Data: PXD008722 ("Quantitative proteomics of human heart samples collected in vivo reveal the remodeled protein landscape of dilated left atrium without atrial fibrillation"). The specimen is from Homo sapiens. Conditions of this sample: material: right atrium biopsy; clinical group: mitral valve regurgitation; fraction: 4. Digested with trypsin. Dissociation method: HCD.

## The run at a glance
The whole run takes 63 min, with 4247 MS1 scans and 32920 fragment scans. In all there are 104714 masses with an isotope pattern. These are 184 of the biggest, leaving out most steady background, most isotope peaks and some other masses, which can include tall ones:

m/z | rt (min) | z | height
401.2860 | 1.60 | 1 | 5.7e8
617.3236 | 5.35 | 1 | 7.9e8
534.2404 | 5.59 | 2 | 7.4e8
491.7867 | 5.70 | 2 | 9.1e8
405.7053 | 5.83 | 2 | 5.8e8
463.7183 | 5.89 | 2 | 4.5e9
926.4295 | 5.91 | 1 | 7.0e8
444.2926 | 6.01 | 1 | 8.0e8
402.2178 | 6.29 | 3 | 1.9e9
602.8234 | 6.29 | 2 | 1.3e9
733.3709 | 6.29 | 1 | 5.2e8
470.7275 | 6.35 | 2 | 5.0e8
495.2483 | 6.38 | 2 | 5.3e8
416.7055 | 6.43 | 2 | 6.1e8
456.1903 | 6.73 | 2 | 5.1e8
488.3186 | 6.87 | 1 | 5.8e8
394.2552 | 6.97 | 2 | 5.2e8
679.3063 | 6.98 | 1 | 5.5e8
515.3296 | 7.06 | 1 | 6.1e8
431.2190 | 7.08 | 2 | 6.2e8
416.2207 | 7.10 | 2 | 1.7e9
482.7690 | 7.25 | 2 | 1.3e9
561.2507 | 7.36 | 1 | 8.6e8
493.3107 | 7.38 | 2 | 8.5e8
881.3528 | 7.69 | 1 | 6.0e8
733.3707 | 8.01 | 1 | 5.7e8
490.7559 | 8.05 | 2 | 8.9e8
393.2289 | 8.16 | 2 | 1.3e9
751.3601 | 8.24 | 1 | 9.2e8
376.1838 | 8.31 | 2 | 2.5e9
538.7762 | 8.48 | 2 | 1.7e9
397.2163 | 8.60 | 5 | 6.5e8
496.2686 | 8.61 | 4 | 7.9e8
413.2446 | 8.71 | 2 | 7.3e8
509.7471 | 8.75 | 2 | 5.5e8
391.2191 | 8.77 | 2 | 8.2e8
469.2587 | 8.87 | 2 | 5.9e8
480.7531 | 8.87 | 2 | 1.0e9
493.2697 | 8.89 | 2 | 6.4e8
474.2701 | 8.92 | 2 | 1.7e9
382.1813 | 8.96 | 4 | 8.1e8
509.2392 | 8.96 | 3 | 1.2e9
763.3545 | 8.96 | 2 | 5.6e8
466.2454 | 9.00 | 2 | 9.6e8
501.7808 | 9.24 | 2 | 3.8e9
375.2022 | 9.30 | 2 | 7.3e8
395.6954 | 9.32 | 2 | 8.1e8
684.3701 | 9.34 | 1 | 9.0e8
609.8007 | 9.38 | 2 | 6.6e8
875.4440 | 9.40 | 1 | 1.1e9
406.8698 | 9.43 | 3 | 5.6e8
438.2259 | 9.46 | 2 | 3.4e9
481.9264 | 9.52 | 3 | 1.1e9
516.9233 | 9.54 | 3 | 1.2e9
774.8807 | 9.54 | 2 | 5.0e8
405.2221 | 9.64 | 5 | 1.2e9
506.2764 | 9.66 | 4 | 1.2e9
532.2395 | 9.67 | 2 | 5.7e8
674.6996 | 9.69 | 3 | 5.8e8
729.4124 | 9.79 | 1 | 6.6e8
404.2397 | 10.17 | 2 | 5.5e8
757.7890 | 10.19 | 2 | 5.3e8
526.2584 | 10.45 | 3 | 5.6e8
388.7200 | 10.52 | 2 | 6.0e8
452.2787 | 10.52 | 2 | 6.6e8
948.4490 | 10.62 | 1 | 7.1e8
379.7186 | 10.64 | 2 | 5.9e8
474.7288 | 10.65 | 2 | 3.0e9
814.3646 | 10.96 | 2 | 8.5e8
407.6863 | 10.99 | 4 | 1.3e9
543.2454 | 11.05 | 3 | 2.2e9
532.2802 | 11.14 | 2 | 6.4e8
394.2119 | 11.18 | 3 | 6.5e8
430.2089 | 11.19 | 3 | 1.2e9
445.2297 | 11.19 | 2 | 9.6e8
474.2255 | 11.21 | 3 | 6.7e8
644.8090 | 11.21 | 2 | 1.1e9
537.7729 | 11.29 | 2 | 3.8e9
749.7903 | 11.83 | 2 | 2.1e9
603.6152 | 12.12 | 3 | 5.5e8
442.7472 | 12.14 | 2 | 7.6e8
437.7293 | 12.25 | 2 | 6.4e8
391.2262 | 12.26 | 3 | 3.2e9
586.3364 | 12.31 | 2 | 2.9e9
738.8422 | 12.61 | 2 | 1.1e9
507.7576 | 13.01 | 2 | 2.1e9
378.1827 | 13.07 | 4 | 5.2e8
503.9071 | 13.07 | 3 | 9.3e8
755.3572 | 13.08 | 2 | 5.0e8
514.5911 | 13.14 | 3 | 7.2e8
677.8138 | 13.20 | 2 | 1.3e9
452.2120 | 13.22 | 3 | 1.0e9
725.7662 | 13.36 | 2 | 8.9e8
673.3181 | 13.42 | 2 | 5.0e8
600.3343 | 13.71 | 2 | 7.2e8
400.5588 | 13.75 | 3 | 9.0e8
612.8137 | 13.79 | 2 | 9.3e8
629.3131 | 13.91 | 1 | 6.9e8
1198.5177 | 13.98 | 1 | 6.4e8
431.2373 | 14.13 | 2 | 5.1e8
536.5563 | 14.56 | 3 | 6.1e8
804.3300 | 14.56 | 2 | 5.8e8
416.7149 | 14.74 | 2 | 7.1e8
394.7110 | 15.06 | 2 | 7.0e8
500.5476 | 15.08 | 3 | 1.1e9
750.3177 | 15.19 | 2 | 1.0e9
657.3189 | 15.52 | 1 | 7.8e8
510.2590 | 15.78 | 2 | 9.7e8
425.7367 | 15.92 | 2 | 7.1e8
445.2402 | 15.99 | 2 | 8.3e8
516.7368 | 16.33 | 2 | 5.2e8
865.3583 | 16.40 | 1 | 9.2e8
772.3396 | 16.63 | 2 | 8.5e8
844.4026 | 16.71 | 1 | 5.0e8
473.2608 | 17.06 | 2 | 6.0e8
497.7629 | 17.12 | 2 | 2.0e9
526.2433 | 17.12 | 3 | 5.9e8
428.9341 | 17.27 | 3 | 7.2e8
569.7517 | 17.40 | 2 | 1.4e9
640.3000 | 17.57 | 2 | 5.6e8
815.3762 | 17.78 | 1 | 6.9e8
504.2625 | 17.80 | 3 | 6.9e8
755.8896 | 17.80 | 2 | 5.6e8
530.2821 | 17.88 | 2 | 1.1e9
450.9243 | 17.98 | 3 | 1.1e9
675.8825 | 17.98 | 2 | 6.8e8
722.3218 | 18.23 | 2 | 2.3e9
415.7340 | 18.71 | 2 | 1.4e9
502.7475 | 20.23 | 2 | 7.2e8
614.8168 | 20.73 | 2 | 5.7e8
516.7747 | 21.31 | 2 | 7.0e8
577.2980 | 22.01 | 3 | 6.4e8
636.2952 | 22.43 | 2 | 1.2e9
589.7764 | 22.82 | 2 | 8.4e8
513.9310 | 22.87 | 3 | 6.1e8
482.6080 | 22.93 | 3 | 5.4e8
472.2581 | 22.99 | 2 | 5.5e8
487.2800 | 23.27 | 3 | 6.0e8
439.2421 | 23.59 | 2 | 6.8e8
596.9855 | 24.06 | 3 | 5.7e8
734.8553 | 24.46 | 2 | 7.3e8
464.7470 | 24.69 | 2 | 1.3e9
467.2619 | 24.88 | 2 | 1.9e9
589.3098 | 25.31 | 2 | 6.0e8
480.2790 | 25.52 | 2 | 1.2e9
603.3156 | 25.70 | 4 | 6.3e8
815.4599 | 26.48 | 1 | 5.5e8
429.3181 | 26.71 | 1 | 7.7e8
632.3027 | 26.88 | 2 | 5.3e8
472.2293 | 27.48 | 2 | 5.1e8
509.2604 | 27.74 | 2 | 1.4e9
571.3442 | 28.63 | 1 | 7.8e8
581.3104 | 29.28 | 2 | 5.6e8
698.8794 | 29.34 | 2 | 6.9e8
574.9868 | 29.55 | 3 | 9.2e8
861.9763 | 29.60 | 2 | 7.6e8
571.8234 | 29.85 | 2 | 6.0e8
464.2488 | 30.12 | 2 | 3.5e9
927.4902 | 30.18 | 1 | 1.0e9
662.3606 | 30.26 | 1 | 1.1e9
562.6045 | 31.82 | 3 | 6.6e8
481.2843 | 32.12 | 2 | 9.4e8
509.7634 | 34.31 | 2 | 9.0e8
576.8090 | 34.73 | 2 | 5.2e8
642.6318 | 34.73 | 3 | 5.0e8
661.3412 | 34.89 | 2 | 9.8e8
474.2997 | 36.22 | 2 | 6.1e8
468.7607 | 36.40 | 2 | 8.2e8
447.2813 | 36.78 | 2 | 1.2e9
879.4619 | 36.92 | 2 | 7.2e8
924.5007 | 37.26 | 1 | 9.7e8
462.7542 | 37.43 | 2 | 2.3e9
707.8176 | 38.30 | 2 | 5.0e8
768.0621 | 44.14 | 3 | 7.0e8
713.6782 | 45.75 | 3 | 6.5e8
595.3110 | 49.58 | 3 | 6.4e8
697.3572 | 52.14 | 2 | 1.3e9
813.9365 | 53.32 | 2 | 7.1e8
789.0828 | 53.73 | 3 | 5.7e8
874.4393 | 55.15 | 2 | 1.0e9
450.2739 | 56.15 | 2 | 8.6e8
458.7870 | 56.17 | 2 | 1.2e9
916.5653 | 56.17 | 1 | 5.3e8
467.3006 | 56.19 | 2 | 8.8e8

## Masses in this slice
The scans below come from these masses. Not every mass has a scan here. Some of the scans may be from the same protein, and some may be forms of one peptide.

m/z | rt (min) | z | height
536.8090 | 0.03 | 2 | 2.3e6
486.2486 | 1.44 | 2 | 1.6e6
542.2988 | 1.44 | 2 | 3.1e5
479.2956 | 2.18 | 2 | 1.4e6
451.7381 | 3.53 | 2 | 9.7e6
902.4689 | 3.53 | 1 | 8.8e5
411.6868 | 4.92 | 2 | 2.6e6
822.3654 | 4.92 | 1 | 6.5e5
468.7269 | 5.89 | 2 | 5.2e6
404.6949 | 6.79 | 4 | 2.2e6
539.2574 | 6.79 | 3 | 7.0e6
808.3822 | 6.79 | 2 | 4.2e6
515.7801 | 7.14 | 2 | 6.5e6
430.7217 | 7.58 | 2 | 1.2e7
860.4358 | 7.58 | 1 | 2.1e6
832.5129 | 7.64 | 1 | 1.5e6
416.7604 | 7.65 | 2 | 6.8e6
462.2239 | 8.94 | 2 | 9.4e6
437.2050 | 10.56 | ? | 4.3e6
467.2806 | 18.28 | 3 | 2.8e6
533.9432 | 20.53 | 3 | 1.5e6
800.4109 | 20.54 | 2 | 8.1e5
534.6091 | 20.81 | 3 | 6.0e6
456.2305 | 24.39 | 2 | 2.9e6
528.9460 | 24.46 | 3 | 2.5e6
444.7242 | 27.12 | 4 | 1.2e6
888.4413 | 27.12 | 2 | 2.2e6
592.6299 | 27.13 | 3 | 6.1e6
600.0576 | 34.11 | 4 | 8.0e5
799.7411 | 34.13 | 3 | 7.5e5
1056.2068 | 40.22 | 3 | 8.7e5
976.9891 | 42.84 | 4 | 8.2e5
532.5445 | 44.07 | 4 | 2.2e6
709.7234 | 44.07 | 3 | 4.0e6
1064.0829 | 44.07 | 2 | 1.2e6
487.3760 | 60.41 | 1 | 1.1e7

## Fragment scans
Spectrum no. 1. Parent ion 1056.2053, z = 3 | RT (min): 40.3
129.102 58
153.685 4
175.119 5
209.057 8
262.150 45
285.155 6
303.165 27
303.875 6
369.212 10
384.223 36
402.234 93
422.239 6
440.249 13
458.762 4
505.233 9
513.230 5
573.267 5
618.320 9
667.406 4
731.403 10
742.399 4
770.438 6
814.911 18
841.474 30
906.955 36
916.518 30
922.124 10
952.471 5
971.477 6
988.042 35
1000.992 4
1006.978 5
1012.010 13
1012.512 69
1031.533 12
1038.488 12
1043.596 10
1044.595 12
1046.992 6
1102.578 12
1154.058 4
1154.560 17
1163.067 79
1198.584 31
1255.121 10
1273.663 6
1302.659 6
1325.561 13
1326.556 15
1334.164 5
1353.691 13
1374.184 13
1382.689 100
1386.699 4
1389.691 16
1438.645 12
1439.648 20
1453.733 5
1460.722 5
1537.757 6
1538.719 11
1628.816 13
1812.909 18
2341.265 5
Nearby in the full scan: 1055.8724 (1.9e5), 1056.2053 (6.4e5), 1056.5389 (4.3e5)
Ions assigned:
m/z 1382.689: y28++
m/z 402.234: b4+
m/z 1163.067: y23++
m/z 262.150: y2+
m/z 384.223: b4-H2O+
m/z 906.955: y18++
m/z 1198.584: y24++
m/z 916.518: y8+
m/z 841.474: b9+
m/z 303.165: b3+
m/z 1812.909: y18+
m/z 814.911: y16++
m/z 1154.560: y23-NH3++
m/z 1389.691: y13+
m/z 1628.816: y16+
m/z 1374.184: y28-NH3++
m/z 440.249: int. PSALA
m/z 1353.691: b14+
m/z 1031.533: y9+
m/z 1102.578: y10+
m/z 1255.121: y25++
m/z 369.212: int. PSAL
m/z 731.403: y6+
m/z 618.320: y5+
m/z 505.233: y4+
m/z 770.438: b8+
m/z 285.155: b3-H2O+
m/z 971.477: y19++
m/z 1302.659: y12+
m/z 1460.722: y14+
m/z 1334.164: y27++
m/z 513.230: int. PASQE
m/z 175.119: y1+
m/z 1154.058: b25++
m/z 458.762: y8++
m/z 1386.699: b29-NH3++
Ranking:
1. SSKVPSALAPASQEPSPAASAEADGKLIQDSR as its M+1 isotope [99%]
Source protein: Dynamin-1-like protein (DNM1L, O00429)

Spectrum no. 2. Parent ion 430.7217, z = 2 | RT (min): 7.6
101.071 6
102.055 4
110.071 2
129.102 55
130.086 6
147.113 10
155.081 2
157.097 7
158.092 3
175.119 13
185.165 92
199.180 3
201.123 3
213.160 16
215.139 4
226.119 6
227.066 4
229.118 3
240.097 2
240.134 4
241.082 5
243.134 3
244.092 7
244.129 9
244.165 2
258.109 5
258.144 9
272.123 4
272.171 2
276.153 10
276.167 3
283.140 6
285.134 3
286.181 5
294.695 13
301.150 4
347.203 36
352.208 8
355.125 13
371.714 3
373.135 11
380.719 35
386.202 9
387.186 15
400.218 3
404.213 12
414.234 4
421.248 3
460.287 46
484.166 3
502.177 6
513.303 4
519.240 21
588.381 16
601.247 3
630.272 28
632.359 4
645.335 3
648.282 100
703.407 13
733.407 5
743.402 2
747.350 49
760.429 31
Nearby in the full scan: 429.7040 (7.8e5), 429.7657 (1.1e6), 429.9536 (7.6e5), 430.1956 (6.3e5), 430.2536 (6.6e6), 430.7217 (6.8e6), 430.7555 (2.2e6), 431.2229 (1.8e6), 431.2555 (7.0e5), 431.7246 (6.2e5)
Ions assigned:
m/z 648.282: y5+
m/z 185.165: a2+
m/z 129.102: y1-H2O+
m/z 747.350: y6+
m/z 630.272: y5-H2O+
m/z 519.240: y4+
m/z 213.160: b2+
m/z 387.186: y3-NH3+
m/z 355.125: int. EDQ-H2O
m/z 404.213: y3+
m/z 373.135: int. EDQ
m/z 147.113: y1+
m/z 276.153: y2+
m/z 386.202: y3-H2O+
m/z 258.144: y2-H2O+
m/z 244.092: int. DQ
m/z 130.086: y1-NH3+
m/z 101.071: immonium Q
m/z 502.177: int. EDQE
m/z 258.109: int. QE
m/z 102.055: immonium E
m/z 229.118: int. VE
m/z 201.123: int. VE-CO
m/z 240.097: int. QE-H2O
Ranking:
1. LVEDQEK [99%]
Source protein: B-cell receptor-associated protein 29 (BCAP29, Q9UHQ4)
Likely co-fragmented peptide: VGDKIATR (2+), giving b2+ 157.097, y1+ 175.119, b3+ 272.123, y2+ 276.167, y3+ 347.203, b4+ 400.218, y4+ 460.287, b5+ 513.303, y5+ 588.381, y6+ 703.407, y7+ 760.429

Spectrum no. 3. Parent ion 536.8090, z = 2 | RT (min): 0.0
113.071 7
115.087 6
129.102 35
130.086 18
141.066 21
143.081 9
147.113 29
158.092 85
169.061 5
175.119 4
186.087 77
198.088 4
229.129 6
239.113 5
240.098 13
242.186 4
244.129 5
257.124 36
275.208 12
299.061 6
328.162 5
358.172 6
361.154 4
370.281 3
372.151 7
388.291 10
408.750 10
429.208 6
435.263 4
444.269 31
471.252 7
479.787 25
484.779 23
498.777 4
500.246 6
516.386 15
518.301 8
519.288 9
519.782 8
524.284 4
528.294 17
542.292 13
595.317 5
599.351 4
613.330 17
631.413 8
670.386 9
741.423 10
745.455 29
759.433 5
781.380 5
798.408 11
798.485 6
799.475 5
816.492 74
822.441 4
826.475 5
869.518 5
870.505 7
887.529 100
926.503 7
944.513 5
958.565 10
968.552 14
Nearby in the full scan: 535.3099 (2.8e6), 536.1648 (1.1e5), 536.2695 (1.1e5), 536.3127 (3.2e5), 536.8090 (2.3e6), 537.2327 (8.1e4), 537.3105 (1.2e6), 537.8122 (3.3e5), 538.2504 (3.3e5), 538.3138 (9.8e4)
Ions assigned:
m/z 887.529: y8+
m/z 158.092: a2+
m/z 186.087: b2+
m/z 816.492: y7+
m/z 257.124: b3+
m/z 129.102: y1-H2O+
m/z 444.269: y8++
m/z 745.455: y6+
m/z 147.113: y1+
m/z 479.787: y9++
m/z 130.086: y1-NH3+
m/z 528.294: prec-NH3++
m/z 516.386: y4+
m/z 240.098: b3-NH3+
m/z 275.208: y2+
m/z 798.408: b8+
m/z 408.750: y7++
m/z 388.291: y3+
m/z 958.565: y9+
m/z 143.081: int. AA
m/z 631.413: y5+
m/z 926.503: b9+
m/z 870.505: y8-NH3+
m/z 372.151: int. AAND
m/z 471.252: int. NDKL
m/z 798.485: y7-H2O+
m/z 115.087: int. AA-CO
m/z 429.208: int. ANDK
m/z 358.172: int. NDK
m/z 229.129: a3+
m/z 781.380: b8-NH3+
m/z 869.518: y8-H2O+
m/z 244.129: int. DK
m/z 169.061: b2-NH3+
m/z 239.113: b3-H2O+
m/z 328.162: b4+
m/z 435.263: y8-H2O++
m/z 242.186: int. KL
m/z 370.281: y3-H2O+
Ranking:
1. NAAANDKLKK [99%]
Source protein: Cytoplasmic dynein 1 heavy chain 1 (DYNC1H1, Q14204)

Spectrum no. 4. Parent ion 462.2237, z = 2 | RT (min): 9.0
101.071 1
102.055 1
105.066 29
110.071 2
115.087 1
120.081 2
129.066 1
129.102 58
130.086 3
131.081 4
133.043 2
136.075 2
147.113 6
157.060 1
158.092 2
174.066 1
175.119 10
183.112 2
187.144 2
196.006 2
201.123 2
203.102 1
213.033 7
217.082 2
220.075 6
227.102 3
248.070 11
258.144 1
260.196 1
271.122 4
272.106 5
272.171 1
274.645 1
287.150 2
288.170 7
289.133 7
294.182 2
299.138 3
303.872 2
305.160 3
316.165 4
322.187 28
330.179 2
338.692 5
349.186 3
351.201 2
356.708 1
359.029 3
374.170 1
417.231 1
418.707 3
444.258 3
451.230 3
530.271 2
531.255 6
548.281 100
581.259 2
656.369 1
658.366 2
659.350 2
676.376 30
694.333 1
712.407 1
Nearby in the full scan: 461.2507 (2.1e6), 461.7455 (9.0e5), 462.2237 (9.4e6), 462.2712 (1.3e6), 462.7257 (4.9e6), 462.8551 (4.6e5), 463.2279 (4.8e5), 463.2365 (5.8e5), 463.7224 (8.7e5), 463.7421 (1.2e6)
Ions assigned:
m/z 548.281: y4+
m/z 676.376: y5+
m/z 322.187: y2+
m/z 248.070: b2+
m/z 175.119: y1+
m/z 289.133: int. C[Carbamidomethyl]K
m/z 531.255: y4-NH3+
m/z 220.075: a2+
m/z 338.692: y5++
m/z 418.707: y6++
m/z 227.102: int. PE
m/z 305.160: y2-NH3+
m/z 451.230: y3+
m/z 659.350: y5-NH3+
m/z 158.092: y1-NH3+
m/z 330.179: y5-NH3++
m/z 133.043: immonium C(cam)
m/z 530.271: y4-H2O+
m/z 120.081: immonium F
m/z 658.366: y5-H2O+
m/z 274.645: y4++
m/z 374.170: int. PEF
m/z 102.055: immonium E
Ranking:
1. SC[Carbamidomethyl]KPEFR [99%]
Source protein: EGF domain-specific O-linked N-acetylglucosamine transferase (EOGT, Q5NDL2)

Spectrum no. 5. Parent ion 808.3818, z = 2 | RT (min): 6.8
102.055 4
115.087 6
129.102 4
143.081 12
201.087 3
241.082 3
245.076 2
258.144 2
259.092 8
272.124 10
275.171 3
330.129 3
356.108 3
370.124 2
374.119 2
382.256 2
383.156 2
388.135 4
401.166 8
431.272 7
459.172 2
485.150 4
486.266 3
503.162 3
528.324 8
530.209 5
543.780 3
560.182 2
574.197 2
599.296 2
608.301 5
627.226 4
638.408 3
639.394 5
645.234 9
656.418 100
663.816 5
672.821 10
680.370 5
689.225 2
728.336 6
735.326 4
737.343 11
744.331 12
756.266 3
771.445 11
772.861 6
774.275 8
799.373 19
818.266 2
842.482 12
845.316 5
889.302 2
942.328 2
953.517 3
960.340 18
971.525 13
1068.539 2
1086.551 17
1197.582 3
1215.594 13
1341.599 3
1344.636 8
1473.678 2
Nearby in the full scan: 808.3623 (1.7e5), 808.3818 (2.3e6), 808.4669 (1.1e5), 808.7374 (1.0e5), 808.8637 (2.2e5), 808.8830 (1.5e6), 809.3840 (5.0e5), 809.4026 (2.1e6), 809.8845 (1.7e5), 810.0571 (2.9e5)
Ions assigned:
m/z 656.418: y5+
m/z 799.373: prec-H2O++
m/z 960.340: b9+
m/z 1086.551: y9+
m/z 1215.594: y10+
m/z 971.525: y8+
m/z 143.081: b2+
m/z 842.482: y7+
m/z 771.445: y6+
m/z 737.343: y12++
m/z 672.821: y11++
m/z 272.124: b3+
m/z 645.234: b6+
m/z 401.166: b4+
m/z 259.092: int. EE
m/z 1344.636: y11+
m/z 774.275: b7+
m/z 431.272: y3+
m/z 772.861: y13++
m/z 115.087: a2+
m/z 728.336: y12-H2O++
m/z 530.209: b5+
m/z 639.394: y5-NH3+
m/z 608.301: y10++
m/z 845.316: b8+
m/z 663.816: y11-H2O++
m/z 735.326: b13++
m/z 388.135: int. EEE
m/z 627.226: b6-H2O+
m/z 129.102: y1-H2O+
m/z 102.055: immonium E
m/z 241.082: int. EE-H2O
m/z 201.087: int. AE
m/z 1341.599: b12+
m/z 330.129: int. AEE
m/z 356.108: int. EED-H2O
m/z 953.517: y8-H2O+
m/z 756.266: b7-H2O+
m/z 503.162: int. EEED
m/z 543.780: y9++
m/z 275.171: y2+
m/z 1197.582: y10-H2O+
m/z 486.266: y8++
m/z 374.119: int. EED
m/z 382.256: int. PKR
m/z 245.076: int. ED
m/z 459.172: int. AEEE
m/z 1068.539: y9-H2O+
m/z 942.328: b9-H2O+
m/z 1473.678: y12+
m/z 370.124: int. EEE-H2O
m/z 258.144: y2-NH3+
m/z 383.156: b4-H2O+
m/z 599.296: y10-H2O++
Ranking:
1. AAEEEDEADPKRQK [99%]
Source protein: Parathymosin (PTMS, P20962)

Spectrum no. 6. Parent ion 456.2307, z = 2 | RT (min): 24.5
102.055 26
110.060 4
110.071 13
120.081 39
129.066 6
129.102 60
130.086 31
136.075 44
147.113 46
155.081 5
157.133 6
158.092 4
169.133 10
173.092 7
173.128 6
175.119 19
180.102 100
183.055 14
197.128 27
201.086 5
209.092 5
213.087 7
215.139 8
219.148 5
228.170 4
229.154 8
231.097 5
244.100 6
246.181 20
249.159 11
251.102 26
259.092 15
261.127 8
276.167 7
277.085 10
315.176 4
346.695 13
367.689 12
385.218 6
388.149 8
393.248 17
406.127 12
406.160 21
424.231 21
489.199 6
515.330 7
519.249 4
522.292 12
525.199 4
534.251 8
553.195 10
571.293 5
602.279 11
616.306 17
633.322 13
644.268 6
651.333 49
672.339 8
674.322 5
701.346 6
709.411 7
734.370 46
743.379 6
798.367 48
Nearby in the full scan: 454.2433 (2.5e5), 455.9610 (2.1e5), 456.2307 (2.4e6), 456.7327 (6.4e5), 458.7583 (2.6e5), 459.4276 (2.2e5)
Ions assigned:
m/z 129.102: y1-H2O+
m/z 651.333: y5+
m/z 798.367: y6+
m/z 147.113: y1+
m/z 734.370: y6-CH4SO+
m/z 120.081: immonium F
m/z 130.086: y1-NH3+
m/z 197.128: b2-CH4SO+
m/z 102.055: immonium E
m/z 406.160: int. EEF
m/z 424.231: prec-CH4SO++
m/z 246.181: y2+
m/z 393.248: y3+
m/z 633.322: y5-H2O+
m/z 406.127: int. M[Oxidation]EE
m/z 522.292: y4+
m/z 602.279: b5-CH4SO+
m/z 553.195: int. M[Oxidation]EEF
m/z 229.154: y2-NH3+
m/z 261.127: b2+
m/z 388.149: int. EEF-H2O
m/z 701.346: b6-CH4SO+
m/z 228.170: y2-H2O+
Ranking:
1. LM[Oxidation]EEFVK [99%]
Source protein: LIM and cysteine-rich domains protein 1 (LMCD1, Q9NZU5)

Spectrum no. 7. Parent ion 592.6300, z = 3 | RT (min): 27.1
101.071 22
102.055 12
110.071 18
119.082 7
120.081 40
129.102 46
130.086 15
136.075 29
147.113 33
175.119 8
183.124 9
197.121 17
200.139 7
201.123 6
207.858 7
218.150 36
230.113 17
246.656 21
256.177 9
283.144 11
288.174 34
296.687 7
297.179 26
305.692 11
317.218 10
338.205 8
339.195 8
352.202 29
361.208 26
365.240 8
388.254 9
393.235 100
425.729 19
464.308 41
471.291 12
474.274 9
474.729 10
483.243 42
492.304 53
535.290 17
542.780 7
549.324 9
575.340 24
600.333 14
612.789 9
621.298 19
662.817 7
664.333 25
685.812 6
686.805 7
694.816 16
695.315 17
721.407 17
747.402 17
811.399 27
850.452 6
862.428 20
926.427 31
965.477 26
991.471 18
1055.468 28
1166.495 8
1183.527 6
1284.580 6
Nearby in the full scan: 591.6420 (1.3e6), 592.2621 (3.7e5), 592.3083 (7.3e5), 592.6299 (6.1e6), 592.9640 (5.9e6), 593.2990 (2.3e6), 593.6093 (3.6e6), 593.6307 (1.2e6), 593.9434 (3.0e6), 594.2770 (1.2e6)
Ions assigned:
m/z 393.235: b3+
m/z 492.304: b4+
m/z 129.102: y1-H2O+
m/z 483.243: b8++
m/z 464.308: a4+
m/z 120.081: b2-NH3++
m/z 218.150: y2+
m/z 288.174: b5-H2O++
m/z 147.113: y1+
m/z 926.427: y8+
m/z 352.202: b6-H2O++
m/z 1055.468: y9+
m/z 811.399: y7+
m/z 965.477: b8+
m/z 361.208: b6++
m/z 297.179: b5++
m/z 664.333: y6+
m/z 575.340: b5-H2O+
m/z 101.071: immonium Q
m/z 246.656: b4++
m/z 862.428: y8-CH4SO+
m/z 621.298: b10++
m/z 425.729: b7++
m/z 991.471: y9-CH4SO+
m/z 110.071: immonium H
m/z 721.407: b6+
m/z 695.315: b11++ isotope
m/z 197.121: b3++
m/z 747.402: y7-CH4SO+
m/z 535.290: y5+
m/z 230.113: int. TQ
m/z 694.816: b11++
m/z 130.086: y1-NH3+
m/z 600.333: y6-CH4SO+
m/z 102.055: immonium E
m/z 471.291: y5-CH4SO+
m/z 474.729: b8-NH3++
m/z 317.218: y3+
m/z 612.789: b10-NH3++
m/z 388.254: y4+
m/z 256.177: b2+
m/z 1166.495: y10-NH3+
m/z 365.240: a3+
m/z 200.139: y2-H2O+
m/z 201.123: y2-NH3+
m/z 850.452: b7+
m/z 685.812: b11-H2O++
m/z 1183.527: y10+
m/z 1284.580: y11+
Ranking:
1. RVHVTQEDFEM[Oxidation]AVAK [99%]
Source protein: 26S proteasome regulatory subunit 8 (PSMC5, P62195)

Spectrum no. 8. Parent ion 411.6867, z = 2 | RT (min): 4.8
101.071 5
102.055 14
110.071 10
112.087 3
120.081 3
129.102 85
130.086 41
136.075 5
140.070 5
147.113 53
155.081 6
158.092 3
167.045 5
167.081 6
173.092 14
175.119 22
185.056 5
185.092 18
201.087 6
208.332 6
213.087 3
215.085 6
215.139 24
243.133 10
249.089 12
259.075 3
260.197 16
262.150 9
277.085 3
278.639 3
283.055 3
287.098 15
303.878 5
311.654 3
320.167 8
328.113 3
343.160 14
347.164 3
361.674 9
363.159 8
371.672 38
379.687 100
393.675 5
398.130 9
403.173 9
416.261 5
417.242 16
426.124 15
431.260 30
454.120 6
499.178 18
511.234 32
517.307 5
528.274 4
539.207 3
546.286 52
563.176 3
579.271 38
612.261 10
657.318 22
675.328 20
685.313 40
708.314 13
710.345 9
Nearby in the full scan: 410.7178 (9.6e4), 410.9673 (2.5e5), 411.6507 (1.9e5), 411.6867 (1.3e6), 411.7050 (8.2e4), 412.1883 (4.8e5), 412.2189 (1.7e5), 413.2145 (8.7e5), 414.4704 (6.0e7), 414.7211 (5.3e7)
Ions assigned:
m/z 379.687: prec-CH4SO++
m/z 129.102: y1-H2O+
m/z 147.113: y1+
m/z 546.286: y5+
m/z 130.086: y1-NH3+
m/z 431.260: y4+
m/z 657.318: y6-H2O+
m/z 675.328: y6+
m/z 499.178: b5-CH4SO+
m/z 260.197: y2+
m/z 287.098: int. DGN
m/z 102.055: immonium E
m/z 249.089: a2+
m/z 612.261: b6-CH4SO+
m/z 403.173: prec-NH3++
m/z 528.274: y5-H2O+
m/z 259.075: b2-H2O+
m/z 328.113: b3-CH4SO+
m/z 277.085: b2+
m/z 213.087: b2-CH4SO+
m/z 563.176: b5+
Ranking:
1. M[Oxidation]EDGNIK [99%]
Source protein: Integrin alpha-1 (ITGA1, P56199)

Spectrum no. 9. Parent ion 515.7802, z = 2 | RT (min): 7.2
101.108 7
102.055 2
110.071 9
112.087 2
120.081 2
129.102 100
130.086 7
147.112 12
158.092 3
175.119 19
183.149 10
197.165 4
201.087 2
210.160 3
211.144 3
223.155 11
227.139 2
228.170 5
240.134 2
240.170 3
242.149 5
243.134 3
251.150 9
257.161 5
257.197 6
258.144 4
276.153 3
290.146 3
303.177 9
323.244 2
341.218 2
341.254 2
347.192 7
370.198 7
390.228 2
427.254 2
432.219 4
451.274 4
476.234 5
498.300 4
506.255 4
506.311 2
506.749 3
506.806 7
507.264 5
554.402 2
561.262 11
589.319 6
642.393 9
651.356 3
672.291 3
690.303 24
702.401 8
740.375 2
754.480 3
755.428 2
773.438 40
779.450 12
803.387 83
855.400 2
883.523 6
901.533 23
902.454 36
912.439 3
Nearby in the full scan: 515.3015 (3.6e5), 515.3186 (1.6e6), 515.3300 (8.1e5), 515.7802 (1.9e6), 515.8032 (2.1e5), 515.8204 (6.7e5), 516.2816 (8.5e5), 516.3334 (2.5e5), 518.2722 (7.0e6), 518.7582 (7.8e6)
Ions assigned:
m/z 803.387: y6+
m/z 902.454: y7+
m/z 690.303: y5+
m/z 175.119: y1+
m/z 561.262: y4+
m/z 303.177: y2+
m/z 101.108: a1+
m/z 228.170: b2+
m/z 507.264: prec-NH3++
m/z 432.219: y3+
m/z 211.144: b2-NH3+
m/z 210.160: b2-H2O+
m/z 158.092: y1-NH3+
m/z 672.291: y5-H2O+
m/z 102.055: immonium E
m/z 323.244: b3-H2O+
m/z 112.087: immonium R-NH3
m/z 227.139: b4-NH3++
m/z 341.254: b3+
Ranking:
1. KVIEEEQR [99%]
Source protein: cGMP-inhibited 3',5'-cyclic phosphodiesterase 3A (PDE3A, Q14432)
Likely co-fragmented peptide: KKALIEAEK (2+), giving y1+ 147.112, b2+ 257.197, y2+ 276.153, y3+ 347.192, y4+ 476.234, b5+ 554.402, y5+ 589.319, y6+ 702.401, b7+ 754.480, y7+ 773.438, b8+ 883.523, y8+ 901.533

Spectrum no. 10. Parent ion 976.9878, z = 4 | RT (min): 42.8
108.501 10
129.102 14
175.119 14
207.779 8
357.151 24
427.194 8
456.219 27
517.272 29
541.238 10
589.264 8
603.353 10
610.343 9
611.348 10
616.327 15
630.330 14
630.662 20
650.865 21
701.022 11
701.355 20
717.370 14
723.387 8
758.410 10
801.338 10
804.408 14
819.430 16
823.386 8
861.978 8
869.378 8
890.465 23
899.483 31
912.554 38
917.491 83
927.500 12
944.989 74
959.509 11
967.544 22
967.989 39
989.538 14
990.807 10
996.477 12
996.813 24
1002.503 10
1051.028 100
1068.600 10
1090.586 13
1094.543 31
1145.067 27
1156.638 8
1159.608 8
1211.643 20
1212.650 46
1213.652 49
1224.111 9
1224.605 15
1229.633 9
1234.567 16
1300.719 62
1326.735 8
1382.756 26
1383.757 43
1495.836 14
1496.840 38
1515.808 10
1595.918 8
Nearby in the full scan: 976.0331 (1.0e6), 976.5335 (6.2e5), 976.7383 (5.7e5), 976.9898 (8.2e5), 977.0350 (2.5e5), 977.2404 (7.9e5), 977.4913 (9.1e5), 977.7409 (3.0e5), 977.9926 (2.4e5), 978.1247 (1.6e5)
Ions assigned:
m/z 1051.028: y20++
m/z 917.491: b9+
m/z 944.989: y18++
m/z 1300.719: y13+
m/z 899.483: b9-H2O+
m/z 1094.543: y21++
m/z 517.272: y5+
m/z 1145.067: y22++
m/z 996.813: y29+++ isotope
m/z 357.151: int. QNN
m/z 890.465: y9+
m/z 650.865: y13++
m/z 630.662: y18+++ isotope
m/z 701.355: y20+++ isotope
m/z 819.430: y8+
m/z 1224.605: y24++ isotope
m/z 616.327: b6+
m/z 630.330: y18+++
m/z 717.370: b7+
m/z 989.538: y10+
m/z 804.408: b8+
m/z 175.119: y1+
m/z 1090.586: y11+
m/z 996.477: y29+++
m/z 701.022: y20+++
m/z 1515.808: y15+
m/z 758.410: y15++
m/z 1002.503: y19++
m/z 541.238: int. PSQNN
m/z 1229.633: b12+
m/z 1224.111: y24++
m/z 427.194: int. PSQN
m/z 589.264: int. PFESQ
Ranking:
1. KTAESVTSLPSQNNGTTSPDPFESQPLTVASSKPSSAR as its M+1 isotope [90%]
2. KTAESVTSLPSQNN[Deamidated]GTTSPDPFESQPLTVASSKPSSAR [5%]
Source protein: Epsin-2 (EPN2, O95208)

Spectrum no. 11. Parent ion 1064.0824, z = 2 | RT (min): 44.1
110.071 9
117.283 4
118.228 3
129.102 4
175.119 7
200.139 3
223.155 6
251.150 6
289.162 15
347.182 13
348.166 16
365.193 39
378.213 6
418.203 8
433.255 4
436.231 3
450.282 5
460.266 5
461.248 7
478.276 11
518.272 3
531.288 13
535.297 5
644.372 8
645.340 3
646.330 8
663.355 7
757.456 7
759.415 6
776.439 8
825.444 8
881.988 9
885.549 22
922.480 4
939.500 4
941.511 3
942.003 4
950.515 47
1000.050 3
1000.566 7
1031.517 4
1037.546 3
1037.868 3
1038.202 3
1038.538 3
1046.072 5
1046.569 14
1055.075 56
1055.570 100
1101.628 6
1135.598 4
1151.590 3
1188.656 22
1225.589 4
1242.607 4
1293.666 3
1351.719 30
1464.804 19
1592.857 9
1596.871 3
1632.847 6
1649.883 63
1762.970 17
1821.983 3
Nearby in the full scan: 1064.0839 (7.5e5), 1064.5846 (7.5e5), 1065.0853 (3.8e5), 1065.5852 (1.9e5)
Ions assigned:
m/z 1055.570: prec-NH3++
m/z 1649.883: y14+
m/z 1055.075: prec-H2O++
m/z 950.515: y16++
m/z 365.193: b3+
m/z 1351.719: y11+
m/z 885.549: y7+
m/z 1188.656: y10+
m/z 1464.804: y12+
m/z 1762.970: y15+
m/z 348.166: b3-NH3+
m/z 289.162: y2+
m/z 531.288: y4+
m/z 347.182: b3-H2O+
m/z 478.276: b4+
m/z 1592.857: y13+
m/z 881.988: y15++
m/z 110.071: immonium H
m/z 644.372: y5+
m/z 646.330: b6-NH3+
m/z 776.439: b7+
m/z 418.203: y3+
m/z 825.444: y14++
m/z 757.456: y6+
m/z 175.119: y1+
m/z 461.248: b4-NH3+
m/z 663.355: b6+
m/z 759.415: b7-NH3+
m/z 251.150: int. HI
m/z 1632.847: y14-NH3+
m/z 1101.628: y9+
m/z 223.155: int. HI-CO
m/z 535.297: b5+
m/z 460.266: b4-H2O+
m/z 450.282: a4+
m/z 1225.589: b11-NH3+
m/z 939.500: b8+
m/z 1242.607: b11+
m/z 922.480: b8-NH3+
m/z 942.003: y16-NH3++
m/z 436.231: int. HIGQ
m/z 645.340: b6-H2O+
m/z 518.272: b5-NH3+
m/z 1596.871: b14+
m/z 1000.050: y17++
m/z 200.139: a2+
m/z 941.511: y16-H2O++
m/z 1821.983: b16-NH3+
Ranking:
1. QVHIGQLYSTDKLIIENR [99%]
Source protein: LYR motif-containing protein 4 (LYRM4, Q9HD34)

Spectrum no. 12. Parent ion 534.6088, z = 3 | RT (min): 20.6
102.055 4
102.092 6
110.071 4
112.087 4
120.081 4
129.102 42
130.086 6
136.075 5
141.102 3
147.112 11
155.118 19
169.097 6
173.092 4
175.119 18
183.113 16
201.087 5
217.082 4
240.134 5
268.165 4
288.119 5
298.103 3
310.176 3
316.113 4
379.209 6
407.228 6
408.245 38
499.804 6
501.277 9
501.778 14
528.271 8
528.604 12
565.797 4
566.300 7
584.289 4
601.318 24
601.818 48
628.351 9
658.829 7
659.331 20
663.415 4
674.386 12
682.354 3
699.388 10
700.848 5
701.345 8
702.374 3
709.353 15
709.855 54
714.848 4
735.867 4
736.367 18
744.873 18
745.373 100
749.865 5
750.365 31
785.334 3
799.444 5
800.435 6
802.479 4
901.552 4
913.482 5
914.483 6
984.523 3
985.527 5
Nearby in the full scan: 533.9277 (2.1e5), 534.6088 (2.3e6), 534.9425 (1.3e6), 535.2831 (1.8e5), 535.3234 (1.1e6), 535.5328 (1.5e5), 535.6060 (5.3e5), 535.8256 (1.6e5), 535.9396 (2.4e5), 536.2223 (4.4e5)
Ions assigned: no assignments
Ranking: none found

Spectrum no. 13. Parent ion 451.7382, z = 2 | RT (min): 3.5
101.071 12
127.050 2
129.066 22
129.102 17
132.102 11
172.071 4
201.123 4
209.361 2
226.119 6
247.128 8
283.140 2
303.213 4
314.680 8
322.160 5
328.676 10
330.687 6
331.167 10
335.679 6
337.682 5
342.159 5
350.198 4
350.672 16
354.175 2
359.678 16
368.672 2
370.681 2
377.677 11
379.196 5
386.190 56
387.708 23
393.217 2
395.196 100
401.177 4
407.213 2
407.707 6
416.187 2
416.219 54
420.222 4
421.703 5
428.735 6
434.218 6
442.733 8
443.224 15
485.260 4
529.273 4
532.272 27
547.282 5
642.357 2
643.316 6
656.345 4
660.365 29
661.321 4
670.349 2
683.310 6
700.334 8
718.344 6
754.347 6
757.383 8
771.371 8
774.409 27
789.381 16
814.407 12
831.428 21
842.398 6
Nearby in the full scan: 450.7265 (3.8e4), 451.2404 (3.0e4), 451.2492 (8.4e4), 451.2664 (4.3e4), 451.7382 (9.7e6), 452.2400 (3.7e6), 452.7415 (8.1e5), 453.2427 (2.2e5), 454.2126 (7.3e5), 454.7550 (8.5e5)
Ions assigned:
m/z 386.190: b7++
m/z 416.219: y7++
m/z 660.365: y5+
m/z 774.409: y6+
m/z 532.272: y4+
m/z 387.708: y6++
m/z 129.066: b2+
m/z 831.428: y7+
m/z 443.224: prec-NH3++
m/z 101.071: a2+
m/z 814.407: y7-NH3+
m/z 132.102: y1+
m/z 377.677: b7-NH3++
m/z 328.676: b6++
m/z 442.733: prec-H2O++
m/z 247.128: y2+
m/z 757.383: y6-NH3+
m/z 771.371: b7+
m/z 407.707: y7-NH3++
m/z 330.687: y5++
m/z 754.347: b7-NH3+
m/z 379.196: y6-NH3++
m/z 172.071: int. GN
m/z 656.345: b6+
m/z 401.177: int. RED
m/z 529.273: int. KRED
m/z 407.213: y7-H2O++
m/z 642.357: y5-H2O+
m/z 354.175: b4-NH3+
Ranking:
1. AGNKREDL [99%]
Source protein: LRP chaperone MESD (MESD, Q14696)

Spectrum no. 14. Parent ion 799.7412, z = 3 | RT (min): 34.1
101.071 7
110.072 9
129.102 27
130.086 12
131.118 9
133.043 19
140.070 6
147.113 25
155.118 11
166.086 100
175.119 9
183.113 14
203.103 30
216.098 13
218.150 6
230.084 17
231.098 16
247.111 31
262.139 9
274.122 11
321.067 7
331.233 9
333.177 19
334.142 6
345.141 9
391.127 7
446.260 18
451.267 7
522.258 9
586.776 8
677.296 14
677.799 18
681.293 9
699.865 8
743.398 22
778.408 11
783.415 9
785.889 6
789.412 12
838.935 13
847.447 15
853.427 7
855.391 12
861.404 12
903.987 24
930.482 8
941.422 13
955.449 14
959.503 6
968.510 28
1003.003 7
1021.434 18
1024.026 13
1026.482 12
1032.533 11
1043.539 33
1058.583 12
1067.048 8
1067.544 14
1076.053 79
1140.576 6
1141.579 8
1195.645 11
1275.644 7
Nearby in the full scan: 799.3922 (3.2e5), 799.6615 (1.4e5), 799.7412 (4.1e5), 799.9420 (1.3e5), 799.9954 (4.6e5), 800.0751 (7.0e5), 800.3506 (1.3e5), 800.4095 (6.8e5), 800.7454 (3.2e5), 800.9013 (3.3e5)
Ions assigned:
m/z 1076.053: y18++
m/z 247.111: b2+
m/z 968.510: y16++
m/z 129.102: y1-H2O+
m/z 147.113: y1+
m/z 903.987: y15++
m/z 333.177: y3+
m/z 446.260: y4+
m/z 847.447: y14++
m/z 1067.544: y18-NH3++
m/z 183.113: b2-CH4SO+
m/z 838.935: y14-NH3++
m/z 216.098: int. SQ
m/z 130.086: y1-NH3+
m/z 1058.583: y9+
m/z 1195.645: y10+
m/z 778.408: prec-CH4SO+++
m/z 1032.533: y17++
m/z 345.141: int. SQE
m/z 110.072: immonium H
m/z 262.139: y2+
m/z 783.415: y13++
m/z 930.482: y8+
m/z 1067.048: y18-H2O++
m/z 101.071: immonium Q
m/z 959.503: y16-H2O++
m/z 1140.576: y19-H2O++
m/z 334.142: b3+
Ranking:
1. VM[Oxidation]SQEIQEQLHKQQEVIADK [99%]
Source protein: Cytoplasmic dynein 1 heavy chain 1 (DYNC1H1, Q14204)

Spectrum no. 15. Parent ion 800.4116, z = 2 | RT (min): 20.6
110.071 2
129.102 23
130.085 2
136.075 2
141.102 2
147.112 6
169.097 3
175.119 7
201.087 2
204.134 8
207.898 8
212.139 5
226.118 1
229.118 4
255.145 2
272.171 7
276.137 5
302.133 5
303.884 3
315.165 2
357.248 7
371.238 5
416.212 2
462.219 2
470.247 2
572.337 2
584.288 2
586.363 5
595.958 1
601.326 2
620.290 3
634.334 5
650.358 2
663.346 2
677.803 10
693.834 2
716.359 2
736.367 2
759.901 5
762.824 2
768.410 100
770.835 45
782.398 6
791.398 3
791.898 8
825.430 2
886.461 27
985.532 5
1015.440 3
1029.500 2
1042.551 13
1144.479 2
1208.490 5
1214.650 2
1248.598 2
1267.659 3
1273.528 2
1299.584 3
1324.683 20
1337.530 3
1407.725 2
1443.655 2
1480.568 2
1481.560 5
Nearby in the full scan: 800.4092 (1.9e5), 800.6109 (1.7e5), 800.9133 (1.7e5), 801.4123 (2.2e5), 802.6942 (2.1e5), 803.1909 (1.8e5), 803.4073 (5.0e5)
Ions assigned:
m/z 768.410: prec-CH4SO++
m/z 886.461: y8+
m/z 1324.683: y13+
m/z 1042.551: y10+
m/z 791.898: prec-NH3++
m/z 175.119: y1+
m/z 272.171: y2+
m/z 782.398: y7-NH3+
m/z 371.238: y3+
m/z 985.532: y9+
m/z 276.137: b2+
m/z 212.139: b2-CH4SO+
m/z 634.334: y12++
m/z 791.398: prec-H2O++
m/z 1267.659: y12+
m/z 1407.725: y14-CH4SO+
m/z 255.145: y2-NH3+
m/z 650.358: b7-CH4SO+
m/z 601.326: y5+
m/z 736.367: y14++
Ranking:
1. KM[Oxidation]GPQGVSPTTEVPR [99%]
Source protein: Isoform 3 of Obscurin (OBSCN, Q5VST9-3)

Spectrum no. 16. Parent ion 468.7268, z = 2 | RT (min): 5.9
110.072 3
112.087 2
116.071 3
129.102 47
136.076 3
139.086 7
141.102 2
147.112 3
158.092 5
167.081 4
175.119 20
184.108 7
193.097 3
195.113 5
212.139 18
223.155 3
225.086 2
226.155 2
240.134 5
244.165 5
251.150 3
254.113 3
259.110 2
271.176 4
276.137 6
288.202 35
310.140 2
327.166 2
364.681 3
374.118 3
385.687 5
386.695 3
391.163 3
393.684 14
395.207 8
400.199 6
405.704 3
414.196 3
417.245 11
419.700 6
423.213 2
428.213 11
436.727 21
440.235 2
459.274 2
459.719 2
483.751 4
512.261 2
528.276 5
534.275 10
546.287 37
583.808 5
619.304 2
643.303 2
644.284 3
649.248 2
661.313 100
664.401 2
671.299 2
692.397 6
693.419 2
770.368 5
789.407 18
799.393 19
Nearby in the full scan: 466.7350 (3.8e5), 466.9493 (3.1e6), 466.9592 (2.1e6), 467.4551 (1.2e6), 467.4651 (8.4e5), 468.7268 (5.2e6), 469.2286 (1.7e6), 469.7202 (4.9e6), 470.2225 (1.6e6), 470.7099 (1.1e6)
Ions assigned:
m/z 661.313: y5+
m/z 546.287: y4+
m/z 288.202: y2+
m/z 436.727: prec-CH4SO++
m/z 175.119: y1+
m/z 212.139: b2-CH4SO+
m/z 789.407: y6+
m/z 417.245: y3+
m/z 395.207: y6++
m/z 276.137: b2+
m/z 158.092: y1-NH3+
m/z 528.276: y4-H2O+
m/z 271.176: y2-NH3+
m/z 391.163: b3+
m/z 644.284: y5-NH3+
m/z 374.118: int. DEE
m/z 386.695: y6-NH3++
m/z 649.248: b5+
m/z 643.303: y5-H2O+
m/z 112.087: immonium R-NH3
m/z 459.719: prec-H2O++
m/z 327.166: b3-CH4SO+
m/z 259.110: b2-NH3+
Ranking:
1. M[Oxidation]KDEELR [99%]
Source protein: Septin-5 (SEPTIN5, Q99719)

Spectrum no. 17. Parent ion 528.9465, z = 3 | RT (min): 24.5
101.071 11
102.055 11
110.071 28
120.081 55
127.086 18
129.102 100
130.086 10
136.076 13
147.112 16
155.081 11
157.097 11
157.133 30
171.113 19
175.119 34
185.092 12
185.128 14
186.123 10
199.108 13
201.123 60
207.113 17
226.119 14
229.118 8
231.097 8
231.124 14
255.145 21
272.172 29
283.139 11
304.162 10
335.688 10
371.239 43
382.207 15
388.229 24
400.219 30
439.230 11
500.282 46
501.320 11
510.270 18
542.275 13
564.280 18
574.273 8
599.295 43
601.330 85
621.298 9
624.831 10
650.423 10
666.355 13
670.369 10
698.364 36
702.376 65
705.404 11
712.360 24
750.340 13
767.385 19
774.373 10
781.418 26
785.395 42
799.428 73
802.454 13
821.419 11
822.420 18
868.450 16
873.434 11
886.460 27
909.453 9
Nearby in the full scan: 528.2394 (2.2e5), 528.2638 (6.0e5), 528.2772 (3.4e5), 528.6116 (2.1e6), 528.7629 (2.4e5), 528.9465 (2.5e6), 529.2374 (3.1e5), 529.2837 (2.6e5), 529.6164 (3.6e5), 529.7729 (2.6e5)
Ions assigned:
m/z 129.102: int. GV-CO
m/z 601.330: y5+
m/z 799.428: y7+
m/z 702.376: y6+
m/z 201.123: int. EV-CO
m/z 500.282: y4+
m/z 599.295: b6+
m/z 371.239: y3+
m/z 785.395: b8+
m/z 698.364: b7+
m/z 175.119: y1+
m/z 400.219: y7++
m/z 272.172: y2+
m/z 886.460: y8+
m/z 781.418: y7-H2O+
m/z 255.145: y2-NH3+
m/z 767.385: b8-H2O+
m/z 171.113: int. PT-CO
m/z 127.086: int. GP-CO
m/z 868.450: y8-H2O+
m/z 382.207: int. PQGV
m/z 226.119: int. PQ
m/z 199.108: int. PT
m/z 542.275: b5+
m/z 185.092: int. SP
m/z 283.139: int. GPQ
m/z 157.097: int. GV
m/z 101.071: immonium Q
m/z 102.055: immonium E
m/z 155.081: int. GP
m/z 186.123: y3++
m/z 670.369: a7+
m/z 231.097: int. TE
m/z 229.118: int. EV
Ranking:
1. KMGPQGVSPTTEVPR as its M+1 isotope [99%]
Source protein: Isoform 3 of Obscurin (OBSCN, Q5VST9-3)

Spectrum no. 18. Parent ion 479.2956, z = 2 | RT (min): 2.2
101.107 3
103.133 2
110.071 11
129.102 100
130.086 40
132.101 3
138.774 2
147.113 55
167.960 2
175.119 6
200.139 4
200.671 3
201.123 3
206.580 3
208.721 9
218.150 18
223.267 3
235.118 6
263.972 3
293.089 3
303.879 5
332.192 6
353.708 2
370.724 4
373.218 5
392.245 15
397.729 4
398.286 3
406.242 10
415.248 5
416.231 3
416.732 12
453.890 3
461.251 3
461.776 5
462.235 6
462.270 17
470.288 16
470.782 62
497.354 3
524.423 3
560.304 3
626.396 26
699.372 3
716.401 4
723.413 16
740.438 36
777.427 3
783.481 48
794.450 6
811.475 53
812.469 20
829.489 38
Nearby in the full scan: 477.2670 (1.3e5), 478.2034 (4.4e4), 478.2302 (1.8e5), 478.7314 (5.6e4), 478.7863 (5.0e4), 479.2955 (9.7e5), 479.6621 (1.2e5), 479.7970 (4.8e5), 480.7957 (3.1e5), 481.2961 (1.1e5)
Ions assigned:
m/z 129.102: y1-H2O+
m/z 470.782: prec-NH3++
m/z 147.113: y1+
m/z 811.475: b7+
m/z 783.481: a7+
m/z 130.086: y1-NH3+
m/z 829.489: y7+
m/z 740.438: b6+
m/z 626.396: b5+
m/z 812.469: y7-NH3+
m/z 218.150: y2+
m/z 723.413: b6-NH3+
m/z 470.288: prec-H2O++
m/z 406.242: b7++
m/z 332.192: y3+
m/z 794.450: b7-NH3+
m/z 415.248: y7++
m/z 716.401: y6+
m/z 200.139: y2-H2O+
m/z 397.729: b7-NH3++
m/z 370.724: b6++
m/z 398.286: b3+
m/z 101.107: a1+
m/z 699.372: y6-NH3+
m/z 497.354: b4+
m/z 201.123: y2-NH3+
m/z 560.304: y5+
Ranking:
1. KLRVENAK [99%]
Source protein: Aminoacyl tRNA synthase complex-interacting multifunctional protein 1 (AIMP1, Q12904)

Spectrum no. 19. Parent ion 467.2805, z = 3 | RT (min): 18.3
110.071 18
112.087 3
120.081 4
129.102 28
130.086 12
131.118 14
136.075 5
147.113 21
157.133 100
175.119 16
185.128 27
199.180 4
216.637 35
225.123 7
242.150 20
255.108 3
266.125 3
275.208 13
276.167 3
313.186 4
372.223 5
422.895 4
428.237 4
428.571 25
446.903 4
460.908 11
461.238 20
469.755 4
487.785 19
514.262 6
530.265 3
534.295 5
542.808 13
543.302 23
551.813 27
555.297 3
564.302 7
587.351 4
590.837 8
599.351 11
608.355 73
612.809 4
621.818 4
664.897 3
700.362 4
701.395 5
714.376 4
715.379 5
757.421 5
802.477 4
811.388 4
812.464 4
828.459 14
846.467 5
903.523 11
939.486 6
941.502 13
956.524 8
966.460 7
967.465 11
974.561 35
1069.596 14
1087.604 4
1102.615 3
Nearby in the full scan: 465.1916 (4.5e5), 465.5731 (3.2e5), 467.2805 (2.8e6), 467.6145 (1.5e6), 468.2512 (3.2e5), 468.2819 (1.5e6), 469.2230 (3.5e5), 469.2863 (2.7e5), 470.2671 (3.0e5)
Ions assigned:
m/z 157.133: a2+
m/z 608.355: y10++
m/z 974.561: y8+
m/z 129.102: y1-H2O+
m/z 185.128: b2+
m/z 551.813: y9++
m/z 543.302: y9-NH3++
m/z 147.113: y1+
m/z 242.150: int. LQ
m/z 487.785: y8++
m/z 542.808: y9-H2O++
m/z 275.208: y2+
m/z 130.086: y1-NH3+
m/z 903.523: y7+
m/z 599.351: y10-H2O++
m/z 313.186: int. LQA
m/z 802.477: y6+
m/z 112.087: immonium R-NH3
m/z 664.897: y11++
m/z 1102.615: y9+
Ranking:
1. AILQATLREEKK [99%]
Source protein: Aminoacyl tRNA synthase complex-interacting multifunctional protein 1 (AIMP1, Q12904)

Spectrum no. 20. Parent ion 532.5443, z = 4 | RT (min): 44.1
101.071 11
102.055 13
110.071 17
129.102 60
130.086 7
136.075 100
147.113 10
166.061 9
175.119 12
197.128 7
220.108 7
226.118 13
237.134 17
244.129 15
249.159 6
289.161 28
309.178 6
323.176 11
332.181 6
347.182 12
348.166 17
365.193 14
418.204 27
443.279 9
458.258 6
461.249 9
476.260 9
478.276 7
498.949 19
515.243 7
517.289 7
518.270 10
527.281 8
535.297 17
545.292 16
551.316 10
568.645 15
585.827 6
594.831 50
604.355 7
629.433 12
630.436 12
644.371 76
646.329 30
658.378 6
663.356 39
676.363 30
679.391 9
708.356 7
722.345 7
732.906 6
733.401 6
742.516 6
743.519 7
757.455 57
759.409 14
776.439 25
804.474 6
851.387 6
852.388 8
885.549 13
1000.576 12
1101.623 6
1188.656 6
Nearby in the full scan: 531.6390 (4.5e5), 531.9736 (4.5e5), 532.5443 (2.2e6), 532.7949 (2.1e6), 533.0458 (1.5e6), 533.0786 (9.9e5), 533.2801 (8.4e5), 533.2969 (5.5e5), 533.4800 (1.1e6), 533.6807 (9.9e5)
The same neutral mass as scan 11, in a different charge state and at about the same time. Shared peaks include scan 11's y1+, y2+, y3+, y5+, y6+, y7+, y9+ and y10+.
Ions assigned:
m/z 136.075: immonium Y
m/z 644.371: y5+
m/z 757.455: y6+
m/z 594.831: y10++
m/z 663.356: b6+
m/z 646.329: b6-NH3+
m/z 676.363: y11++
m/z 289.161: y2+
m/z 418.204: y3+
m/z 776.439: b7+
m/z 535.297: b5+
m/z 110.071: immonium H
m/z 348.166: b3-NH3+
m/z 237.134: int. VH
m/z 244.129: int. DK
m/z 365.193: b3+
m/z 759.409: b7-NH3+
m/z 102.055: immonium E
m/z 885.549: y7+
m/z 1000.576: y8+
m/z 175.119: y1+
m/z 347.182: b3-H2O+
m/z 101.071: a1+
m/z 323.176: b6-H2O++
m/z 551.316: y9++
m/z 518.270: b5-NH3+
m/z 443.279: y7++
m/z 461.249: b4-NH3+
m/z 517.289: b5-H2O+
m/z 478.276: b4+
m/z 332.181: b6++
m/z 458.258: int. TDKL
m/z 1188.656: y10+
m/z 733.401: y12++ isotope
m/z 1101.623: y9+
m/z 732.906: y12++
m/z 585.827: y10-H2O++
Ranking:
1. QVHIGQLYSTDKLIIENR [99%]
Source protein: LYR motif-containing protein 4 (LYRM4, Q9HD34)

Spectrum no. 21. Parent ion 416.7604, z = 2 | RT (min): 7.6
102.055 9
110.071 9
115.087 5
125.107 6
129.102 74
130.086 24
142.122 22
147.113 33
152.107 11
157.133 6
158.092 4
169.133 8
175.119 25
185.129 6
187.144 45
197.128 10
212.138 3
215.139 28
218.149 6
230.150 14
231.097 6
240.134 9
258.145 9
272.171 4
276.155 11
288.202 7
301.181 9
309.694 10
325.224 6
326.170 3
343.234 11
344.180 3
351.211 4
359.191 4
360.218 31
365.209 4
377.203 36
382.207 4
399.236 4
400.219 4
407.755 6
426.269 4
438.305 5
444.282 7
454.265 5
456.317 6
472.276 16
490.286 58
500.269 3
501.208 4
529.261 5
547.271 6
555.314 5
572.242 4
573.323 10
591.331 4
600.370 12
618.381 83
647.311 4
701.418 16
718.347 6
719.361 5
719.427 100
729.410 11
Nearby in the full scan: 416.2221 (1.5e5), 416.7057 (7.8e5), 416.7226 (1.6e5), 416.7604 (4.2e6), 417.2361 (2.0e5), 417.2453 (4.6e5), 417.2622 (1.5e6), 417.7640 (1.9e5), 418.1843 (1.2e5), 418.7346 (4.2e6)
Ions assigned:
m/z 719.427: y6+
m/z 618.381: y5+
m/z 129.102: y1-H2O+
m/z 490.286: y4+
m/z 187.144: a2+
m/z 377.203: y3+
m/z 147.113: y1+
m/z 360.218: y6++
m/z 215.139: b2+
m/z 130.086: y1-NH3+
m/z 472.276: y4-H2O+
m/z 701.418: y6-H2O+
m/z 230.150: int. TK
m/z 600.370: y5-H2O+
m/z 343.234: b3+
m/z 276.155: y2+
m/z 309.694: y5++
m/z 197.128: b2-H2O+
m/z 301.181: y5-NH3++
m/z 258.145: y2-H2O+
m/z 102.055: immonium E
m/z 444.282: int. TKLT
m/z 407.755: prec-H2O++
m/z 456.317: b4+
m/z 325.224: b3-H2O+
m/z 231.097: int. TE
m/z 438.305: b4-H2O+
m/z 351.211: y6-H2O++
m/z 359.191: y3-H2O+
m/z 326.170: int. LTE-H2O
m/z 212.138: int. TK-H2O
m/z 344.180: int. LTE
Ranking:
1. LTKLTEK [99%]
Source protein: Adenosylhomocysteinase (AHCY, P23526)

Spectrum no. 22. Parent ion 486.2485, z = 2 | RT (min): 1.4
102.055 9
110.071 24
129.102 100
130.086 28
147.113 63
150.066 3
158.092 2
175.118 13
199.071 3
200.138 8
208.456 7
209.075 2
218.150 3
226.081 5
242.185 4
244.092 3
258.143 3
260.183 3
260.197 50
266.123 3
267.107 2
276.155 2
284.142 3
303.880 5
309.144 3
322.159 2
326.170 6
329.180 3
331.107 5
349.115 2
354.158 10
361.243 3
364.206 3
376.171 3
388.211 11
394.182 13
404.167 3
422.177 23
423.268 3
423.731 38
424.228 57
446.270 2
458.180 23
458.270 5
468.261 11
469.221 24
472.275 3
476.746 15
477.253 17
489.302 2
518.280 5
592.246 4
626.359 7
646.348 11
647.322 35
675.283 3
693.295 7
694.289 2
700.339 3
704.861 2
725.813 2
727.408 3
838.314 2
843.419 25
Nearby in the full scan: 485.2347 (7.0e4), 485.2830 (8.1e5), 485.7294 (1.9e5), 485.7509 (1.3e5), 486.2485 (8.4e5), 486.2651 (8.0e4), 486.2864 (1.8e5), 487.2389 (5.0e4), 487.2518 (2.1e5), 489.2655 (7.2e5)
Ions assigned: no assignments
Ranking: not identified

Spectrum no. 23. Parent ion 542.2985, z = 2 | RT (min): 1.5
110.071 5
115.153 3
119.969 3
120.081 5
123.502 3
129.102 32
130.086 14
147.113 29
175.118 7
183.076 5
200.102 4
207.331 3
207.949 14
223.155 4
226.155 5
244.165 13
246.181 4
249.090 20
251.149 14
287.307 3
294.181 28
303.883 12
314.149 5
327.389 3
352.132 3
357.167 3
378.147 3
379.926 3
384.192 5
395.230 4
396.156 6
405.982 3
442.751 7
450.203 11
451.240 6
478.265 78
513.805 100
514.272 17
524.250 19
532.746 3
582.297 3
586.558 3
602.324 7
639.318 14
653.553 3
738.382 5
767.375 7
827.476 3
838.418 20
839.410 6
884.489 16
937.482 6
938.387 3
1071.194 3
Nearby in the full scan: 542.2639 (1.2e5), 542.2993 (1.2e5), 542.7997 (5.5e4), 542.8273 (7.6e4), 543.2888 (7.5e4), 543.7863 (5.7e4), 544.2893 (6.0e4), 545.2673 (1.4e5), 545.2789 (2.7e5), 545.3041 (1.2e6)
Ions assigned:
m/z 129.102: y1-H2O+
m/z 147.113: y1+
m/z 838.418: b10+
m/z 884.489: y10+
m/z 130.086: y1-NH3+
m/z 442.751: y10++
m/z 602.324: y7+
m/z 767.375: b9+
m/z 937.482: b11+
m/z 384.192: b9++
m/z 183.076: b2-NH3+
m/z 200.102: b2+
m/z 246.181: y2+
m/z 827.476: y9+
Ranking:
1. AQGPKGGGNAVK [90%]
Source protein: Peptidyl-prolyl cis-trans isomerase NIMA-interacting 4 (PIN4, Q9Y237)

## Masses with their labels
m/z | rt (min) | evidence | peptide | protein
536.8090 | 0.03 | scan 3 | NAAANDKLKK | DYNC1H1
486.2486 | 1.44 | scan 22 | unassigned | -
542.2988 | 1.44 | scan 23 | AQGPKGGGNAVK | PIN4
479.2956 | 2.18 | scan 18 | KLRVENAK | AIMP1
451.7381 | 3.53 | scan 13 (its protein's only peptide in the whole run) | AGNKREDL | MESD (rests on one peptide)
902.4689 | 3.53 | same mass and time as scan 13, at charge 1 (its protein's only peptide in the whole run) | AGNKREDL | MESD (rests on one peptide)
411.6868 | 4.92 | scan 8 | M[Oxidation]EDGNIK | ITGA1
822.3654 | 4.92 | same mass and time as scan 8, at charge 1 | M[Oxidation]EDGNIK | ITGA1
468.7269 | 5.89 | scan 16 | M[Oxidation]KDEELR | SEPTIN5
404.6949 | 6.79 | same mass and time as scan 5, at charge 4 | AAEEEDEADPKRQK | PTMS
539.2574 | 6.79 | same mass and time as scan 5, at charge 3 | AAEEEDEADPKRQK | PTMS
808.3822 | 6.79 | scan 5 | AAEEEDEADPKRQK | PTMS
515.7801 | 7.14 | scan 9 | KVIEEEQR | PDE3A
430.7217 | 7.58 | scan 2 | LVEDQEK | BCAP29
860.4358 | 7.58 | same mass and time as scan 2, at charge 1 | LVEDQEK | BCAP29
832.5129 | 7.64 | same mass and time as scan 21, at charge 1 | LTKLTEK | AHCY
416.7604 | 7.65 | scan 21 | LTKLTEK | AHCY
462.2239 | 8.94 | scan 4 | SC[Carbamidomethyl]KPEFR | EOGT
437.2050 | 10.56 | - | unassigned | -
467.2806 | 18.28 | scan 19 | AILQATLREEKK | AIMP1
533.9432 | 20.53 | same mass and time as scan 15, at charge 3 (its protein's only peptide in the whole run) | KM[Oxidation]GPQGVSPTTEVPR | OBSCN (rests on one peptide)
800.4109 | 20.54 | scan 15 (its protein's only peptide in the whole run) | KM[Oxidation]GPQGVSPTTEVPR | OBSCN (rests on one peptide)
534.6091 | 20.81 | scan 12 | unassigned | -
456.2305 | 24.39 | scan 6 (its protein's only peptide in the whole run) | LM[Oxidation]EEFVK | LMCD1 (rests on one peptide)
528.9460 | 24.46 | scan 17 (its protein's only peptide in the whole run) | KMGPQGVSPTTEVPR as its M+1 isotope | OBSCN (rests on one peptide)
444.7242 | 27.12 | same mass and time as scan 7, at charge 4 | RVHVTQEDFEM[Oxidation]AVAK | PSMC5
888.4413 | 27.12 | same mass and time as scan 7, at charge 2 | RVHVTQEDFEM[Oxidation]AVAK | PSMC5
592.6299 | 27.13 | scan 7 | RVHVTQEDFEM[Oxidation]AVAK | PSMC5
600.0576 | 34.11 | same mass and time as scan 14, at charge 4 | VM[Oxidation]SQEIQEQLHKQQEVIADK | DYNC1H1
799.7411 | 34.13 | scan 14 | VM[Oxidation]SQEIQEQLHKQQEVIADK | DYNC1H1
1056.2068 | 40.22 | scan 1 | SSKVPSALAPASQEPSPAASAEADGKLIQDSR as its M+1 isotope | DNM1L
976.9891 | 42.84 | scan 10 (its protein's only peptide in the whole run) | KTAESVTSLPSQNNGTTSPDPFESQPLTVASSKPSSAR as its M+1 isotope | EPN2 (rests on one peptide)
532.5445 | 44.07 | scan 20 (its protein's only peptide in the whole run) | QVHIGQLYSTDKLIIENR | LYRM4 (rests on one peptide)
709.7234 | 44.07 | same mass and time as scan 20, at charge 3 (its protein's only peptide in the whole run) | QVHIGQLYSTDKLIIENR | LYRM4 (rests on one peptide)
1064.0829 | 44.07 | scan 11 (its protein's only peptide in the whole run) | QVHIGQLYSTDKLIIENR | LYRM4 (rests on one peptide)
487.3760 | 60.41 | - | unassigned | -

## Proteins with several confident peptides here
- Scans 3 and 14: 2 peptides of Cytoplasmic dynein 1 heavy chain 1 (DYNC1H1, Q14204). These scans cover residues 3233-3242 and 3255-3274 of its 4646 residues.
- Scans 18 and 19: 2 peptides of Aminoacyl tRNA synthase complex-interacting multifunctional protein 1 (AIMP1, Q12904). These scans cover residues 36-54 of its 312 residues.